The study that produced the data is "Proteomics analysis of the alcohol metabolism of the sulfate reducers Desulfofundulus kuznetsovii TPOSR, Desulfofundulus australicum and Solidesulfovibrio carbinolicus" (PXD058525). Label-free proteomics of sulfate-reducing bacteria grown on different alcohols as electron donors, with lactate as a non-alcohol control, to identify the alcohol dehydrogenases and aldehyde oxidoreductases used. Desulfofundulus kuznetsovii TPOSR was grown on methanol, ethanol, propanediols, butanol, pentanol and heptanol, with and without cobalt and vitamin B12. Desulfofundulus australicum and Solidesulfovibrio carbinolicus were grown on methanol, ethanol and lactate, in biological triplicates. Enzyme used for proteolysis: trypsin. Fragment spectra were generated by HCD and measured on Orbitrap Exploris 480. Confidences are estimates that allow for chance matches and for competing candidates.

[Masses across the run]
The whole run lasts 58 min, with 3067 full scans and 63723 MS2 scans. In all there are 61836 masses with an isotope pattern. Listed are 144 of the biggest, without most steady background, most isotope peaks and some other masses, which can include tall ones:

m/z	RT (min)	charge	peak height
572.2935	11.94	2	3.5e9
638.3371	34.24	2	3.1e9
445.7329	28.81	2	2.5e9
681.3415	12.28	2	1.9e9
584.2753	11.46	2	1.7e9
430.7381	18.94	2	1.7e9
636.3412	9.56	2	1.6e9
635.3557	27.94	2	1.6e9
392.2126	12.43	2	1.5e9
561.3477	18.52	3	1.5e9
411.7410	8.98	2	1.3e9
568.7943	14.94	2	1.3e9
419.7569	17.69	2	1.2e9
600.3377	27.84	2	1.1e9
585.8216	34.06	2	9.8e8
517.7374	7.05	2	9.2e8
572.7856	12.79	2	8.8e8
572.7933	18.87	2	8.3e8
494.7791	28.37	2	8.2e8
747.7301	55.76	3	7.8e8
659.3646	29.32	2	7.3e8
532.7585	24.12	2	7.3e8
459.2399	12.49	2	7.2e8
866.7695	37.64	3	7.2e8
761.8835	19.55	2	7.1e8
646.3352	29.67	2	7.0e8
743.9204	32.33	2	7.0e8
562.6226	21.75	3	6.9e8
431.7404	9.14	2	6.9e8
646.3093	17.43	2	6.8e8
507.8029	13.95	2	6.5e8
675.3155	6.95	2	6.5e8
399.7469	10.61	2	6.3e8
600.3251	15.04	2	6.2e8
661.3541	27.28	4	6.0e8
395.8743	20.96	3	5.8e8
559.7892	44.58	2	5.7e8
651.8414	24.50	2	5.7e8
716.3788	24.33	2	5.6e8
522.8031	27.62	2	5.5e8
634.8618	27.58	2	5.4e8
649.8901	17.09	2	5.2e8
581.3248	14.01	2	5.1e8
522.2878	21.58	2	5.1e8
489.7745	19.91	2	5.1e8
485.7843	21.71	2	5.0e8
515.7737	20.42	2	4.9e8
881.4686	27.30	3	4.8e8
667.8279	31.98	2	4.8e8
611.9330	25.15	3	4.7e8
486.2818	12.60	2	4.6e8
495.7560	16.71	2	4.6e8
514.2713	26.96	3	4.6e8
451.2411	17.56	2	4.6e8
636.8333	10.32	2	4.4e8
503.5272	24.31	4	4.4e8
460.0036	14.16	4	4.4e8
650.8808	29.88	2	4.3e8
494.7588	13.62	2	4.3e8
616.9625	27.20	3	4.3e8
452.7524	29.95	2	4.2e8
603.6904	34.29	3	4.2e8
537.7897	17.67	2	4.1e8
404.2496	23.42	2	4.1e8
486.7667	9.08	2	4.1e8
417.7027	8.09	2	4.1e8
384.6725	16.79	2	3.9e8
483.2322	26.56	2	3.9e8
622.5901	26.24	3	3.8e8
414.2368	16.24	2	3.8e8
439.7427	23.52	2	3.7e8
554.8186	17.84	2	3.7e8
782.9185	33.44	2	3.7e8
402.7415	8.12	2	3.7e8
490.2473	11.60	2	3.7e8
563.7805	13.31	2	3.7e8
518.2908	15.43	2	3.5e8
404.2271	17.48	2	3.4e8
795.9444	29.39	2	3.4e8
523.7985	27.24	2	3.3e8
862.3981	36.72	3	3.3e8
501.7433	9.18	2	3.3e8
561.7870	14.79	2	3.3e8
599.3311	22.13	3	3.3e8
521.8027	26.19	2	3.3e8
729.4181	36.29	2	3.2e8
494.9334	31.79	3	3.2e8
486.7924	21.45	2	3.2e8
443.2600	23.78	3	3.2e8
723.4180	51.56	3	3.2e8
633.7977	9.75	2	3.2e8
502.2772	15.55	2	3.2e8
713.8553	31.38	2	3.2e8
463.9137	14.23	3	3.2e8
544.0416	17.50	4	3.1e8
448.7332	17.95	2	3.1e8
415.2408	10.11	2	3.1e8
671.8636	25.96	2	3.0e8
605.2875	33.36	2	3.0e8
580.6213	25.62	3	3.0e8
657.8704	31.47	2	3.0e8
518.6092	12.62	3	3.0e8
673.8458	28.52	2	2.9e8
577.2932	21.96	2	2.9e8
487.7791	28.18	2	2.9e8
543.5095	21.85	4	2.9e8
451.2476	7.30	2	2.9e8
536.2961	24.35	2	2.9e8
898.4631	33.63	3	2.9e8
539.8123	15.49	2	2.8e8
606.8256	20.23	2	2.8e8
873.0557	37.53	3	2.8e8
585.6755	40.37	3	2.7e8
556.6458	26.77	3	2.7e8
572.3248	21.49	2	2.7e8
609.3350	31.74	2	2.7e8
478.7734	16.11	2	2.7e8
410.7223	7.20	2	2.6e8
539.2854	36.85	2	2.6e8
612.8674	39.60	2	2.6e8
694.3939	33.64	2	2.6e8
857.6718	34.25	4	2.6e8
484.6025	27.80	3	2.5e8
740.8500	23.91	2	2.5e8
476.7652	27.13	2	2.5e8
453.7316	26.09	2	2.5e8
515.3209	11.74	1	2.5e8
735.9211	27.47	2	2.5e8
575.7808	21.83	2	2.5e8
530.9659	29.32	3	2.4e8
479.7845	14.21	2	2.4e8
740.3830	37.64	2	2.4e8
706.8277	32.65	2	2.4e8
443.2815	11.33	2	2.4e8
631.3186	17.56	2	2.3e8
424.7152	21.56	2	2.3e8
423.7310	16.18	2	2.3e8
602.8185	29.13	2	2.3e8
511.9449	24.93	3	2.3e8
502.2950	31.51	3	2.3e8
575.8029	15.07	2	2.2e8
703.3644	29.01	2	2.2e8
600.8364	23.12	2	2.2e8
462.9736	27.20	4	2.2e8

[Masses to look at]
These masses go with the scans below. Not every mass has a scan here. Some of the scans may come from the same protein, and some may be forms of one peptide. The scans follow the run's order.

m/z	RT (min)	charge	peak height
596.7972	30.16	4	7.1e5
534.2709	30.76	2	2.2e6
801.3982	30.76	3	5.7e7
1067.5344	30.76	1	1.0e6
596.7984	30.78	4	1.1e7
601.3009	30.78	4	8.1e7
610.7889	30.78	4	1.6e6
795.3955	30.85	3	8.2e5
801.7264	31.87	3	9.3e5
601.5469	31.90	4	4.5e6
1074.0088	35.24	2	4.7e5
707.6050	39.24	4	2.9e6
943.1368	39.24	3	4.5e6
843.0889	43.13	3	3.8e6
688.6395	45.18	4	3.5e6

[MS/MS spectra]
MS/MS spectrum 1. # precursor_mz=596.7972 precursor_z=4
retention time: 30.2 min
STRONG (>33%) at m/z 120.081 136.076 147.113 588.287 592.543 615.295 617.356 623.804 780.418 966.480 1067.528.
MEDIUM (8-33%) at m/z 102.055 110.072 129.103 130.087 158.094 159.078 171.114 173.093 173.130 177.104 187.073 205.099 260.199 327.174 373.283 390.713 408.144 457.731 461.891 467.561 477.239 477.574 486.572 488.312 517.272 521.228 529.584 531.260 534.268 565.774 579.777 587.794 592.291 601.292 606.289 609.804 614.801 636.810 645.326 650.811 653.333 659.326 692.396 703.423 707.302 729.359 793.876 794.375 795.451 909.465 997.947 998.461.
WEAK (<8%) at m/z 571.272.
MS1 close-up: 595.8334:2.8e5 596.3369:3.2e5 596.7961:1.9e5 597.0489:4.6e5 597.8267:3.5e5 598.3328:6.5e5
Best match: VRD[Dehydrated]GKDGFGFNAATGEYEDLIK
Posterior probability: 0.45
Competing matches: VRDGKD[Dehydrated]GFGFNAATGEYEDLIK, 0.45
Too few site-determining ions to place the modification firmly.
Fragment annotation (first sequence): {"147.113": "y1", "260.199": "y2", "373.283": "y3", "488.312": "y4", "617.356": "y5", "780.418": "y6", "390.713": "y6^2", "909.465": "y7", "966.480": "y8", "1067.528": "y9", "534.268": "y9^2", "177.104": "b3^2", "653.333": "b6", "327.174": "b6^2", "457.731": "b9^2", "531.260": "b10^2", "588.287": "b11^2", "623.804": "b12^2", "659.326": "b13^2", "129.103": "y1-H2O", "130.087": "y1-NH3", "579.777": "b11-NH3^2", "614.801": "b12-H2O^2", "615.295": "b12-NH3^2", "650.811": "b13-NH3^2", "729.359": "b15-H2O^2", "793.876": "b16-H2O^2", "794.375": "b16-NH3^2", "997.947": "b19-NH3^2", "592.291": "precursor-H2O^4", "592.543": "precursor-NH3^4", "159.078": "int. TG", "173.093": "int. AT", "187.073": "int. GE", "205.099": "int. GF", "408.144": "int. YED", "521.228": "int. YEDL", "102.055": "imm(E)", "120.081": "imm(F)", "136.076": "imm(Y)"}

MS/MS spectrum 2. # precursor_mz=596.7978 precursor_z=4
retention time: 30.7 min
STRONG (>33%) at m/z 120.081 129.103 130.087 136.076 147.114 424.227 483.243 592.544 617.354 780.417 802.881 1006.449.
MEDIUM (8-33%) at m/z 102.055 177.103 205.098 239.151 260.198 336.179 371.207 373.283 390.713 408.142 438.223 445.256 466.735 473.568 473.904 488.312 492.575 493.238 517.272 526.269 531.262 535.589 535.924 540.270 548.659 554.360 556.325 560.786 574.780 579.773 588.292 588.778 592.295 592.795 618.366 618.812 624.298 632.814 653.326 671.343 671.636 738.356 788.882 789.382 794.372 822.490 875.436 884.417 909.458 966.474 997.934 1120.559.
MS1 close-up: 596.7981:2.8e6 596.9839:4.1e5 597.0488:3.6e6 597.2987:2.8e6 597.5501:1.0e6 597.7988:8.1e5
Best match: VRDGKDGFGFNAAT[Dehydrated]GEYEDLIK
Posterior probability: 0.85
Competing matches: -
Fragment annotation: {"147.114": "y1", "260.198": "y2", "373.283": "y3", "488.312": "y4", "617.354": "y5", "780.417": "y6", "390.713": "y6^2", "909.458": "y7", "966.474": "y8", "1120.559": "y10", "560.786": "y10^2", "653.326": "y12^2", "371.207": "b3", "556.325": "b5", "336.179": "b6^2", "875.436": "b8", "438.223": "b8^2", "466.735": "b9^2", "540.270": "b10^2", "632.814": "b12^2", "473.568": "b14^3", "738.356": "b15^2", "492.575": "b15^3", "802.881": "b16^2", "535.589": "b16^3", "884.417": "b17^2", "1006.449": "b19^2", "129.103": "y1-H2O", "130.087": "y1-NH3", "239.151": "b2-NH3", "177.103": "b3-H2O^2", "531.262": "b10-H2O^2", "588.292": "b11-H2O^2", "588.778": "b11-NH3^2", "624.298": "b12-NH3^2", "794.372": "b16-NH3^2", "997.934": "b19-NH3^2", "592.295": "precursor-H2O^4", "592.544": "precursor-NH3^4", "205.098": "int. GF", "408.142": "int. YED", "102.055": "imm(E)", "120.081": "imm(F)", "136.076": "imm(Y)", "473.904": "b14^3+i", "535.924": "b16^3+i", "592.795": "precursor-NH3^4+i"}

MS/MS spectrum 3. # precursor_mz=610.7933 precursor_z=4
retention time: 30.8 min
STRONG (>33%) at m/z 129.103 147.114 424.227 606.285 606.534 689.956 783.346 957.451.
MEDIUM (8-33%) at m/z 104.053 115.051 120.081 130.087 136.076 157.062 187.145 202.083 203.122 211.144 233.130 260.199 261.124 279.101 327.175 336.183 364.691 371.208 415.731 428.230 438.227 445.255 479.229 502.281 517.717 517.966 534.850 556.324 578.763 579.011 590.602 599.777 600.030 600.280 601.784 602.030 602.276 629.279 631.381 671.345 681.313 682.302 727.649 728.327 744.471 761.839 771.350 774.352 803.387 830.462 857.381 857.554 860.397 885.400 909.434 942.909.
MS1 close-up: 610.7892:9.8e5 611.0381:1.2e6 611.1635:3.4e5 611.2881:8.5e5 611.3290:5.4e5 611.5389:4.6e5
Best match: VRDGKDGFGFNAATGEYEDLIK + a potassium ion in place of a proton (+37.956 Da) (site open)
Posterior probability: 0.40
Competing matches: -
Fragment annotation: {"147.114": "y1", "260.199": "y2", "187.145": "y3^2", "681.313": "y12^2", "783.346": "y14^2", "885.400": "y16^2", "942.909": "y17^2", "371.208": "b3", "428.230": "b4", "556.324": "b5", "671.345": "b6", "336.183": "b6^2", "364.691": "b7^2", "438.227": "b8^2", "689.956": "b19^3", "727.649": "b20^3", "129.103": "y1-H2O", "130.087": "y1-NH3", "774.352": "y14-H2O^2", "327.175": "b6-H2O^2", "803.387": "b16-NH3^2", "606.285": "precursor-H2O^4", "606.534": "precursor-NH3^4", "120.081": "imm(F)", "136.076": "imm(Y)"}

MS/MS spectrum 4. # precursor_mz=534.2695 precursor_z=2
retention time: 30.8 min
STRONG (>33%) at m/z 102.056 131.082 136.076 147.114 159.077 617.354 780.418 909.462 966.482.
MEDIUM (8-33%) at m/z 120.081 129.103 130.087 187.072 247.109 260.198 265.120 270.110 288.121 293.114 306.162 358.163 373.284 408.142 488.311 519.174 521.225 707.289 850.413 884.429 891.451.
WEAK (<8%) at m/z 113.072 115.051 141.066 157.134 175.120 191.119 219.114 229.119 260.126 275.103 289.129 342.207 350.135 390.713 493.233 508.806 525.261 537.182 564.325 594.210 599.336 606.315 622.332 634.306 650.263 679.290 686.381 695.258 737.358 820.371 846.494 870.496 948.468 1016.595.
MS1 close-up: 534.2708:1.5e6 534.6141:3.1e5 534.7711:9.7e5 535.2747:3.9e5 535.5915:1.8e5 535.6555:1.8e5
Against scan 2, this peptide measures about 1316.64 Da lighter. The two peak together, so the shorter may have broken off the longer in the ion source. The peaks in common include scan 2's y2, y3, y4, y5, y6, y6^2, y7 and y8.
Best match: TGEYEDLIK
Posterior probability: 0.99
Competing matches: -
Fragment annotation: {"147.114": "y1", "260.198": "y2", "373.284": "y3", "488.311": "y4", "617.354": "y5", "780.418": "y6", "390.713": "y6^2", "909.462": "y7", "966.482": "y8", "159.077": "b2", "288.121": "b3", "695.258": "b6", "129.103": "y1-H2O", "130.087": "y1-NH3", "891.451": "y7-H2O", "948.468": "y8-H2O", "141.066": "b2-H2O", "270.110": "b3-H2O", "131.082": "a2", "260.126": "a3", "525.261": "precursor-H2O^2", "187.072": "int. GE", "229.119": "int. DL", "265.120": "int. EY-CO", "275.103": "int. EY-H2O", "293.114": "int. EY", "342.207": "int. DLI", "350.135": "int. GEY", "358.163": "int. EDL", "408.142": "int. YED", "521.225": "int. YEDL", "537.182": "int. EYED", "102.056": "imm(E)", "136.076": "imm(Y)"}

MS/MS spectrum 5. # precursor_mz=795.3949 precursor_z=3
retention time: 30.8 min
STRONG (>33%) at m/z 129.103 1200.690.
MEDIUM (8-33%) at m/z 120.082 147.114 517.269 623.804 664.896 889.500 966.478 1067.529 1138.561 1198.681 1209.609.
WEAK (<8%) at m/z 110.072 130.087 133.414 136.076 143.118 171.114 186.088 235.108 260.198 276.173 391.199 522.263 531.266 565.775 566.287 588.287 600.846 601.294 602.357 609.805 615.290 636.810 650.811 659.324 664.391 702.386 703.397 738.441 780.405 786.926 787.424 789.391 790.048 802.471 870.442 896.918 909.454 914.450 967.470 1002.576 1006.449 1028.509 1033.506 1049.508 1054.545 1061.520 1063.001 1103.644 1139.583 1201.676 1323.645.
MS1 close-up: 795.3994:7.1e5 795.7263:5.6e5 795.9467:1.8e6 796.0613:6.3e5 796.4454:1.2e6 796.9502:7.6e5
Best match: VRD[Dehydrated]GKDGFGFNAATGEYEDLIK
Posterior probability: 0.40
Competing matches: VRDGKD[Dehydrated]GFGFNAATGEYEDLIK, 0.40
Too few site-determining ions to place the modification firmly.
Fragment annotation (first sequence): {"147.114": "y1", "260.198": "y2", "780.405": "y6", "909.454": "y7", "966.478": "y8", "1067.529": "y9", "1138.561": "y10", "1209.609": "y11", "1323.645": "y12", "914.450": "b9", "1061.520": "b10", "531.266": "b10^2", "588.287": "b11^2", "623.804": "b12^2", "659.324": "b13^2", "1006.449": "b19^2", "1063.001": "b20^2", "129.103": "y1-H2O", "130.087": "y1-NH3", "1049.508": "y9-H2O", "522.263": "b10-H2O^2", "615.290": "b12-NH3^2", "650.811": "b13-NH3^2", "789.391": "precursor-H2O^3", "120.082": "imm(F)", "136.076": "imm(Y)"}

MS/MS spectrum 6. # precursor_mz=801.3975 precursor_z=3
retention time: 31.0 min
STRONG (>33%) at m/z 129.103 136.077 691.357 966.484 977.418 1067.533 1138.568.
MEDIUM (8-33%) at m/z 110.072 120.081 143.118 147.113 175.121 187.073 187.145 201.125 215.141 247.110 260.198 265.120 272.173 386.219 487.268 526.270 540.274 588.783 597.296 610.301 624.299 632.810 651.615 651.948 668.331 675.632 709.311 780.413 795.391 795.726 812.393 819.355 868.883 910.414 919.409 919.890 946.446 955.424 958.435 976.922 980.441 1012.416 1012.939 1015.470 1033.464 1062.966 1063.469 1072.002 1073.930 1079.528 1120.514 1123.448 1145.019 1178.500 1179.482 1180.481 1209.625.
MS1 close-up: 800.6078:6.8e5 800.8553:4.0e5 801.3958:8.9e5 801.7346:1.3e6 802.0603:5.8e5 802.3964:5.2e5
Compared with scan 2, this peptide measures about 18.01 Da heavier. Recurring here: that scan's b10^2, b12^2, y1, y2, y6 and y8. Shifted by that mass: scan 2's y10 to 1138.568.
Best match: VRDGKDGFGFNAATGEYEDLIK
Posterior probability: 0.90
Competing matches: -
Fragment annotation: {"147.113": "y1", "260.198": "y2", "187.145": "y3^2", "780.413": "y6", "966.484": "y8", "1067.533": "y9", "1138.568": "y10", "1079.528": "b10", "540.274": "b10^2", "597.296": "b11^2", "632.810": "b12^2", "668.331": "b13^2", "1072.002": "b20^2", "129.103": "y1-H2O", "588.783": "b11-NH3^2", "624.299": "b12-NH3^2", "1063.469": "b20-NH3^2", "795.391": "precursor-H2O^3", "795.726": "precursor-NH3^3", "187.073": "int. GE", "120.081": "imm(F)", "136.077": "imm(Y)"}

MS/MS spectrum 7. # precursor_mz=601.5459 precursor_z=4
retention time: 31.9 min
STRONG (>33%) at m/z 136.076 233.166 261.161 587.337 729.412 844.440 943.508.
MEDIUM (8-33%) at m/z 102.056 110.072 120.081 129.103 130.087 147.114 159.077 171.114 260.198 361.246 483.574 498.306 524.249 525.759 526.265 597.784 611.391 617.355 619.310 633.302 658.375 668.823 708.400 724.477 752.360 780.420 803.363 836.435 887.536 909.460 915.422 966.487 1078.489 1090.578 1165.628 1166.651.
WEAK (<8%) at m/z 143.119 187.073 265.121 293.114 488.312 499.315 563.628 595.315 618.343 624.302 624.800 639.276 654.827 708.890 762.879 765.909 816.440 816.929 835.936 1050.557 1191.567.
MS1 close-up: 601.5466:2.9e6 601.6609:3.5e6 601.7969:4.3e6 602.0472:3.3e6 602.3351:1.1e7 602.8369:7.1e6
Against scan 6, the neutral mass is about 0.98 Da heavier. The peaks in common include scan 6's y1, y2, y6 and y8. Moved by the same mass, divided by the ion's charge: scan 6's b11^2 to 597.784, b12^2 to 633.302, b13^2 to 668.823.
Best match: VRDGKDGFGFN[Deamidated]AATGEYEDLIK
Posterior probability: 0.80
Competing matches: -
Fragment annotation: {"147.114": "y1", "260.198": "y2", "488.312": "y4", "617.355": "y5", "780.420": "y6", "909.460": "y7", "966.487": "y8", "597.784": "b11^2", "633.302": "b12^2", "668.823": "b13^2", "129.103": "y1-H2O", "130.087": "y1-NH3", "525.759": "y9-NH3^2", "624.302": "b12-H2O^2", "803.363": "b16-H2O^2", "102.056": "imm(E)", "120.081": "imm(F)", "136.076": "imm(Y)", "526.265": "y9-NH3^2+i", "624.800": "b12-H2O^2+i"}

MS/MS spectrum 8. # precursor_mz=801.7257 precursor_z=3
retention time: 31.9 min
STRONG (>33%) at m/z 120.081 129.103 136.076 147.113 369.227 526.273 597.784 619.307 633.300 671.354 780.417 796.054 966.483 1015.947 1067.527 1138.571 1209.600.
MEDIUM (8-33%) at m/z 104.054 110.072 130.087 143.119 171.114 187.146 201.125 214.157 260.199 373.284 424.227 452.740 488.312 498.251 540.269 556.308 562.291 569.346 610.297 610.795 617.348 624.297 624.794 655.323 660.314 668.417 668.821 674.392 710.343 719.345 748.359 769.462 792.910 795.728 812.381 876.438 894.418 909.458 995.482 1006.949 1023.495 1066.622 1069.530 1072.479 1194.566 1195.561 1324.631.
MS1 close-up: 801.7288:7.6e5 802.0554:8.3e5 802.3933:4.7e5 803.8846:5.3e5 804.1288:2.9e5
Relative to scan 6, this peptide measures about 0.98 Da heavier. Recurring here: that scan's b10^2, y1, y2, y3^2, y6, y8, y9 and y10. Moved by the same mass, divided by the ion's charge: scan 6's b11^2 to 597.784, b12^2 to 633.300, b13^2 to 668.821, b20^2 to 1072.479.
Best match: VRDGKDGFGFN[Deamidated]AATGEYEDLIK
Posterior probability: 0.99
Competing matches: -
Fragment annotation: {"147.113": "y1", "260.199": "y2", "373.284": "y3", "187.146": "y3^2", "488.312": "y4", "617.348": "y5", "780.417": "y6", "909.458": "y7", "966.483": "y8", "1067.527": "y9", "1138.571": "y10", "1209.600": "y11", "1324.631": "y12", "671.354": "b6", "540.269": "b10^2", "1194.566": "b11", "597.784": "b11^2", "633.300": "b12^2", "668.821": "b13^2", "719.345": "b14^2", "812.381": "b16^2", "1015.947": "b19^2", "1072.479": "b20^2", "129.103": "y1-H2O", "130.087": "y1-NH3", "624.297": "b12-H2O^2", "624.794": "b12-NH3^2", "660.314": "b13-NH3^2", "710.343": "b14-H2O^2", "1006.949": "b19-H2O^2", "795.728": "precursor-H2O^3", "796.054": "precursor-NH3^3", "120.081": "imm(F)", "136.076": "imm(Y)"}

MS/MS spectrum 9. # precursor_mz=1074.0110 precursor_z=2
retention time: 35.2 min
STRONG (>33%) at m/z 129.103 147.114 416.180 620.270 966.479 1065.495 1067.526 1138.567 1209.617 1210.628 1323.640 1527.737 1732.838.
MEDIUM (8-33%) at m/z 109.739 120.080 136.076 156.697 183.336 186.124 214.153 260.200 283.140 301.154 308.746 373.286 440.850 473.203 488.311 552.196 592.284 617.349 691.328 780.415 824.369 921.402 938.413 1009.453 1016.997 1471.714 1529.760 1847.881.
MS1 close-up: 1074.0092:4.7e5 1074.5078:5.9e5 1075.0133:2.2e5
Against scan 6, the neutral mass is about 255.16 Da lighter. Shared peaks include that scan's y1, y2, y6, y8, y9 and y10. Moved by the same mass: that scan's b10 to 824.369 (b8 here).
Best match: DGKDGFGFNAATGEYEDLIK
Posterior probability: 0.99
Competing matches: -
Fragment annotation: {"147.114": "y1", "260.200": "y2", "373.286": "y3", "488.311": "y4", "617.349": "y5", "780.415": "y6", "966.479": "y8", "1067.526": "y9", "1138.567": "y10", "1209.617": "y11", "1323.640": "y12", "1527.737": "y14", "301.154": "b3", "416.180": "b4", "473.203": "b5", "620.270": "b6", "824.369": "b8", "938.413": "b9", "1009.453": "b10", "129.103": "y1-H2O", "283.140": "b3-H2O", "1065.495": "precursor-NH3^2", "186.124": "int. GK", "120.080": "imm(F)", "136.076": "imm(Y)", "1210.628": "y11+i"}

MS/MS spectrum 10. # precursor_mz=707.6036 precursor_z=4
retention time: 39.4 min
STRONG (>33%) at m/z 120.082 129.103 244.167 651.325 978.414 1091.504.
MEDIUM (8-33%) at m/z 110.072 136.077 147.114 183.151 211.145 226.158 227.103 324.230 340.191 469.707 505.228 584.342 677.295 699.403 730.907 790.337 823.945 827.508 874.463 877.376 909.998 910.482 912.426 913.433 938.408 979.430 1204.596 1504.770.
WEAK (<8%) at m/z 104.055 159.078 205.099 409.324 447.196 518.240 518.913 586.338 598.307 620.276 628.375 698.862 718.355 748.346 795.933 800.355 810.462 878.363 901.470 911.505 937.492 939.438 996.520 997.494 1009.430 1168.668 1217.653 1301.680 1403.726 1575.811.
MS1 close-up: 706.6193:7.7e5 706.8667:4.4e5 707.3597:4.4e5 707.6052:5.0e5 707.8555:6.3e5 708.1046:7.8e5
Relative to scan 9, the neutral mass is about 680.38 Da heavier. Shared peaks include scan 9's b6, b9, b10 and y1.
Best match: DGKDGFGFNAATGEYEDLIKAGVIDPK
Posterior probability: 0.90
Competing matches: -
Fragment annotation: {"147.114": "y1", "244.167": "y2", "628.375": "y6", "699.403": "y7", "827.508": "y8", "730.907": "y13^2", "823.945": "y15^2", "874.463": "y16^2", "909.998": "y17^2", "620.276": "b6", "677.295": "b7", "938.408": "b9", "469.707": "b9^2", "1009.430": "b10", "505.228": "b10^2", "129.103": "y1-H2O", "226.158": "y2-H2O", "901.470": "y17-NH3^2", "1091.504": "b21-H2O^2", "159.078": "int. TG", "205.099": "int. GF", "120.082": "imm(F)", "136.077": "imm(Y)"}

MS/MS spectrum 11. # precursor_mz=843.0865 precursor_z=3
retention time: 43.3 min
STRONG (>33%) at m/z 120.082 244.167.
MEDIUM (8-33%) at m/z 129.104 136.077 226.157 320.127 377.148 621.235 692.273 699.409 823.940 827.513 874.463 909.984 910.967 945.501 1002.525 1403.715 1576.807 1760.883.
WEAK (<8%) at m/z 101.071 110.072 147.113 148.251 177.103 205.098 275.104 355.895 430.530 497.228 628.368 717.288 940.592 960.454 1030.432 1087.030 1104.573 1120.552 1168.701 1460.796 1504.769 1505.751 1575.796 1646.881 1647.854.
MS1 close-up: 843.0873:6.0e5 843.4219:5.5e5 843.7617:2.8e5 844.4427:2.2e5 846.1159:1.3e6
Against scan 10, this peptide measures about 300.15 Da lighter. Recurring here: scan 10's y1, y2, y6, y7, y8, y15^2, y16^2 and y17^2. Shifted by that mass: scan 10's b6 to 320.127 (b3 here), b7 to 377.148 (b4 here).
Best match: DGFGFNAATGEYEDLIKAGVIDPK
Posterior probability: 0.99
Competing matches: -
Fragment annotation: {"147.113": "y1", "244.167": "y2", "628.368": "y6", "699.409": "y7", "827.513": "y8", "940.592": "y9", "1168.701": "y11", "1460.796": "y13", "1646.881": "y15", "823.940": "y15^2", "874.463": "y16^2", "909.984": "y17^2", "945.501": "y18^2", "1002.525": "y19^2", "1104.573": "y21^2", "320.127": "b3", "377.148": "b4", "129.104": "y1-H2O", "226.157": "y2-H2O", "621.235": "b6-NH3", "692.273": "b7-NH3", "177.103": "int. GF-CO", "205.098": "int. GF", "120.082": "imm(F)", "136.077": "imm(Y)"}

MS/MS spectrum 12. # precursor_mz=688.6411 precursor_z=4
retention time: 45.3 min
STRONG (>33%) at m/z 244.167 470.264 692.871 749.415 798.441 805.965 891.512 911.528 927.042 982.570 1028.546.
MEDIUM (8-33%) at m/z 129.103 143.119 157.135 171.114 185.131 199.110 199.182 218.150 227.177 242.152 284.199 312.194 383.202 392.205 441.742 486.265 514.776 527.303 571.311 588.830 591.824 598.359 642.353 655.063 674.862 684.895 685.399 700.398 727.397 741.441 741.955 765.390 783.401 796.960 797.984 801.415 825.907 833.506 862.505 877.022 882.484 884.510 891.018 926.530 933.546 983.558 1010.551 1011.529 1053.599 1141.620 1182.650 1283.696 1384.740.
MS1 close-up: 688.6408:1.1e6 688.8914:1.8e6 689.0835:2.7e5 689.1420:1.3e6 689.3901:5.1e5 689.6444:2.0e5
Best match: IALQNSSSVAGLLLTTEAAIAEKPEPK
Posterior probability: 0.99
Competing matches: -
Fragment annotation: {"244.167": "y2", "470.264": "y4", "598.359": "y5", "727.397": "y6", "798.441": "y7", "911.528": "y8", "982.570": "y9", "1053.599": "y10", "527.303": "y10^2", "1182.650": "y11", "591.824": "y11^2", "1283.696": "y12", "642.353": "y12^2", "1384.740": "y13", "692.871": "y13^2", "749.415": "y14^2", "805.965": "y15^2", "862.505": "y16^2", "891.018": "y17^2", "926.530": "y18^2", "185.131": "b2", "801.415": "b8", "1028.546": "b11", "1141.620": "b12", "129.103": "y1-H2O", "796.960": "y15-H2O^2", "783.401": "b8-H2O", "882.484": "b9-H2O", "1011.529": "b11-NH3", "157.135": "a2", "143.119": "int. VA-CO", "171.114": "int. VA", "199.182": "int. LL-CO", "227.177": "int. LL", "242.152": "int. LQ", "284.199": "int. GLL", "891.512": "y17^2+i"}

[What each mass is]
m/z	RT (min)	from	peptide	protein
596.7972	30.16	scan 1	VRD[Dehydrated]GKDGFGFNAATGEYEDLIK (site uncertain)	groL
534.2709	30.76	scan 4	TGEYEDLIK	groL
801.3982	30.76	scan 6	VRDGKDGFGFNAATGEYEDLIK	groL
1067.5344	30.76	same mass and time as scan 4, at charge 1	TGEYEDLIK	groL
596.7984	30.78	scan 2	VRDGKDGFGFNAAT[Dehydrated]GEYEDLIK	groL
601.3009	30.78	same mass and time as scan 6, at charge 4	VRDGKDGFGFNAATGEYEDLIK	groL
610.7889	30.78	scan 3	VRDGKDGFGFNAATGEYEDLIK + a potassium ion in place of a proton (+37.956 Da) (site open) (only a guess)	groL, if the peptide is right
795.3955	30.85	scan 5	VRD[Dehydrated]GKDGFGFNAATGEYEDLIK (site uncertain)	groL
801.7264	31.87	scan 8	VRDGKDGFGFN[Deamidated]AATGEYEDLIK	groL
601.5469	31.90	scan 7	VRDGKDGFGFN[Deamidated]AATGEYEDLIK (uncertain)	groL, if the peptide is right
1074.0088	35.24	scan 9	DGKDGFGFNAATGEYEDLIK	groL
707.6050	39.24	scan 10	DGKDGFGFNAATGEYEDLIKAGVIDPK	groL
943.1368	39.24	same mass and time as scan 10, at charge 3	DGKDGFGFNAATGEYEDLIKAGVIDPK	groL
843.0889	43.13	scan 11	DGFGFNAATGEYEDLIKAGVIDPK	groL
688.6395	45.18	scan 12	IALQNSSSVAGLLLTTEAAIAEKPEPK	groL

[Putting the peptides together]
- Scans 1, 2, 4, 5, 6, 8, 9, 10, 11 and 12: 6 peptides of Chaperonin GroEL (groL, A0A4V0YRB5, Solidesulfovibrio carbinolicus). These scans cover residues 469-497 and 502-528 of its 546 residues. Scans 3 and 7 may belong here too.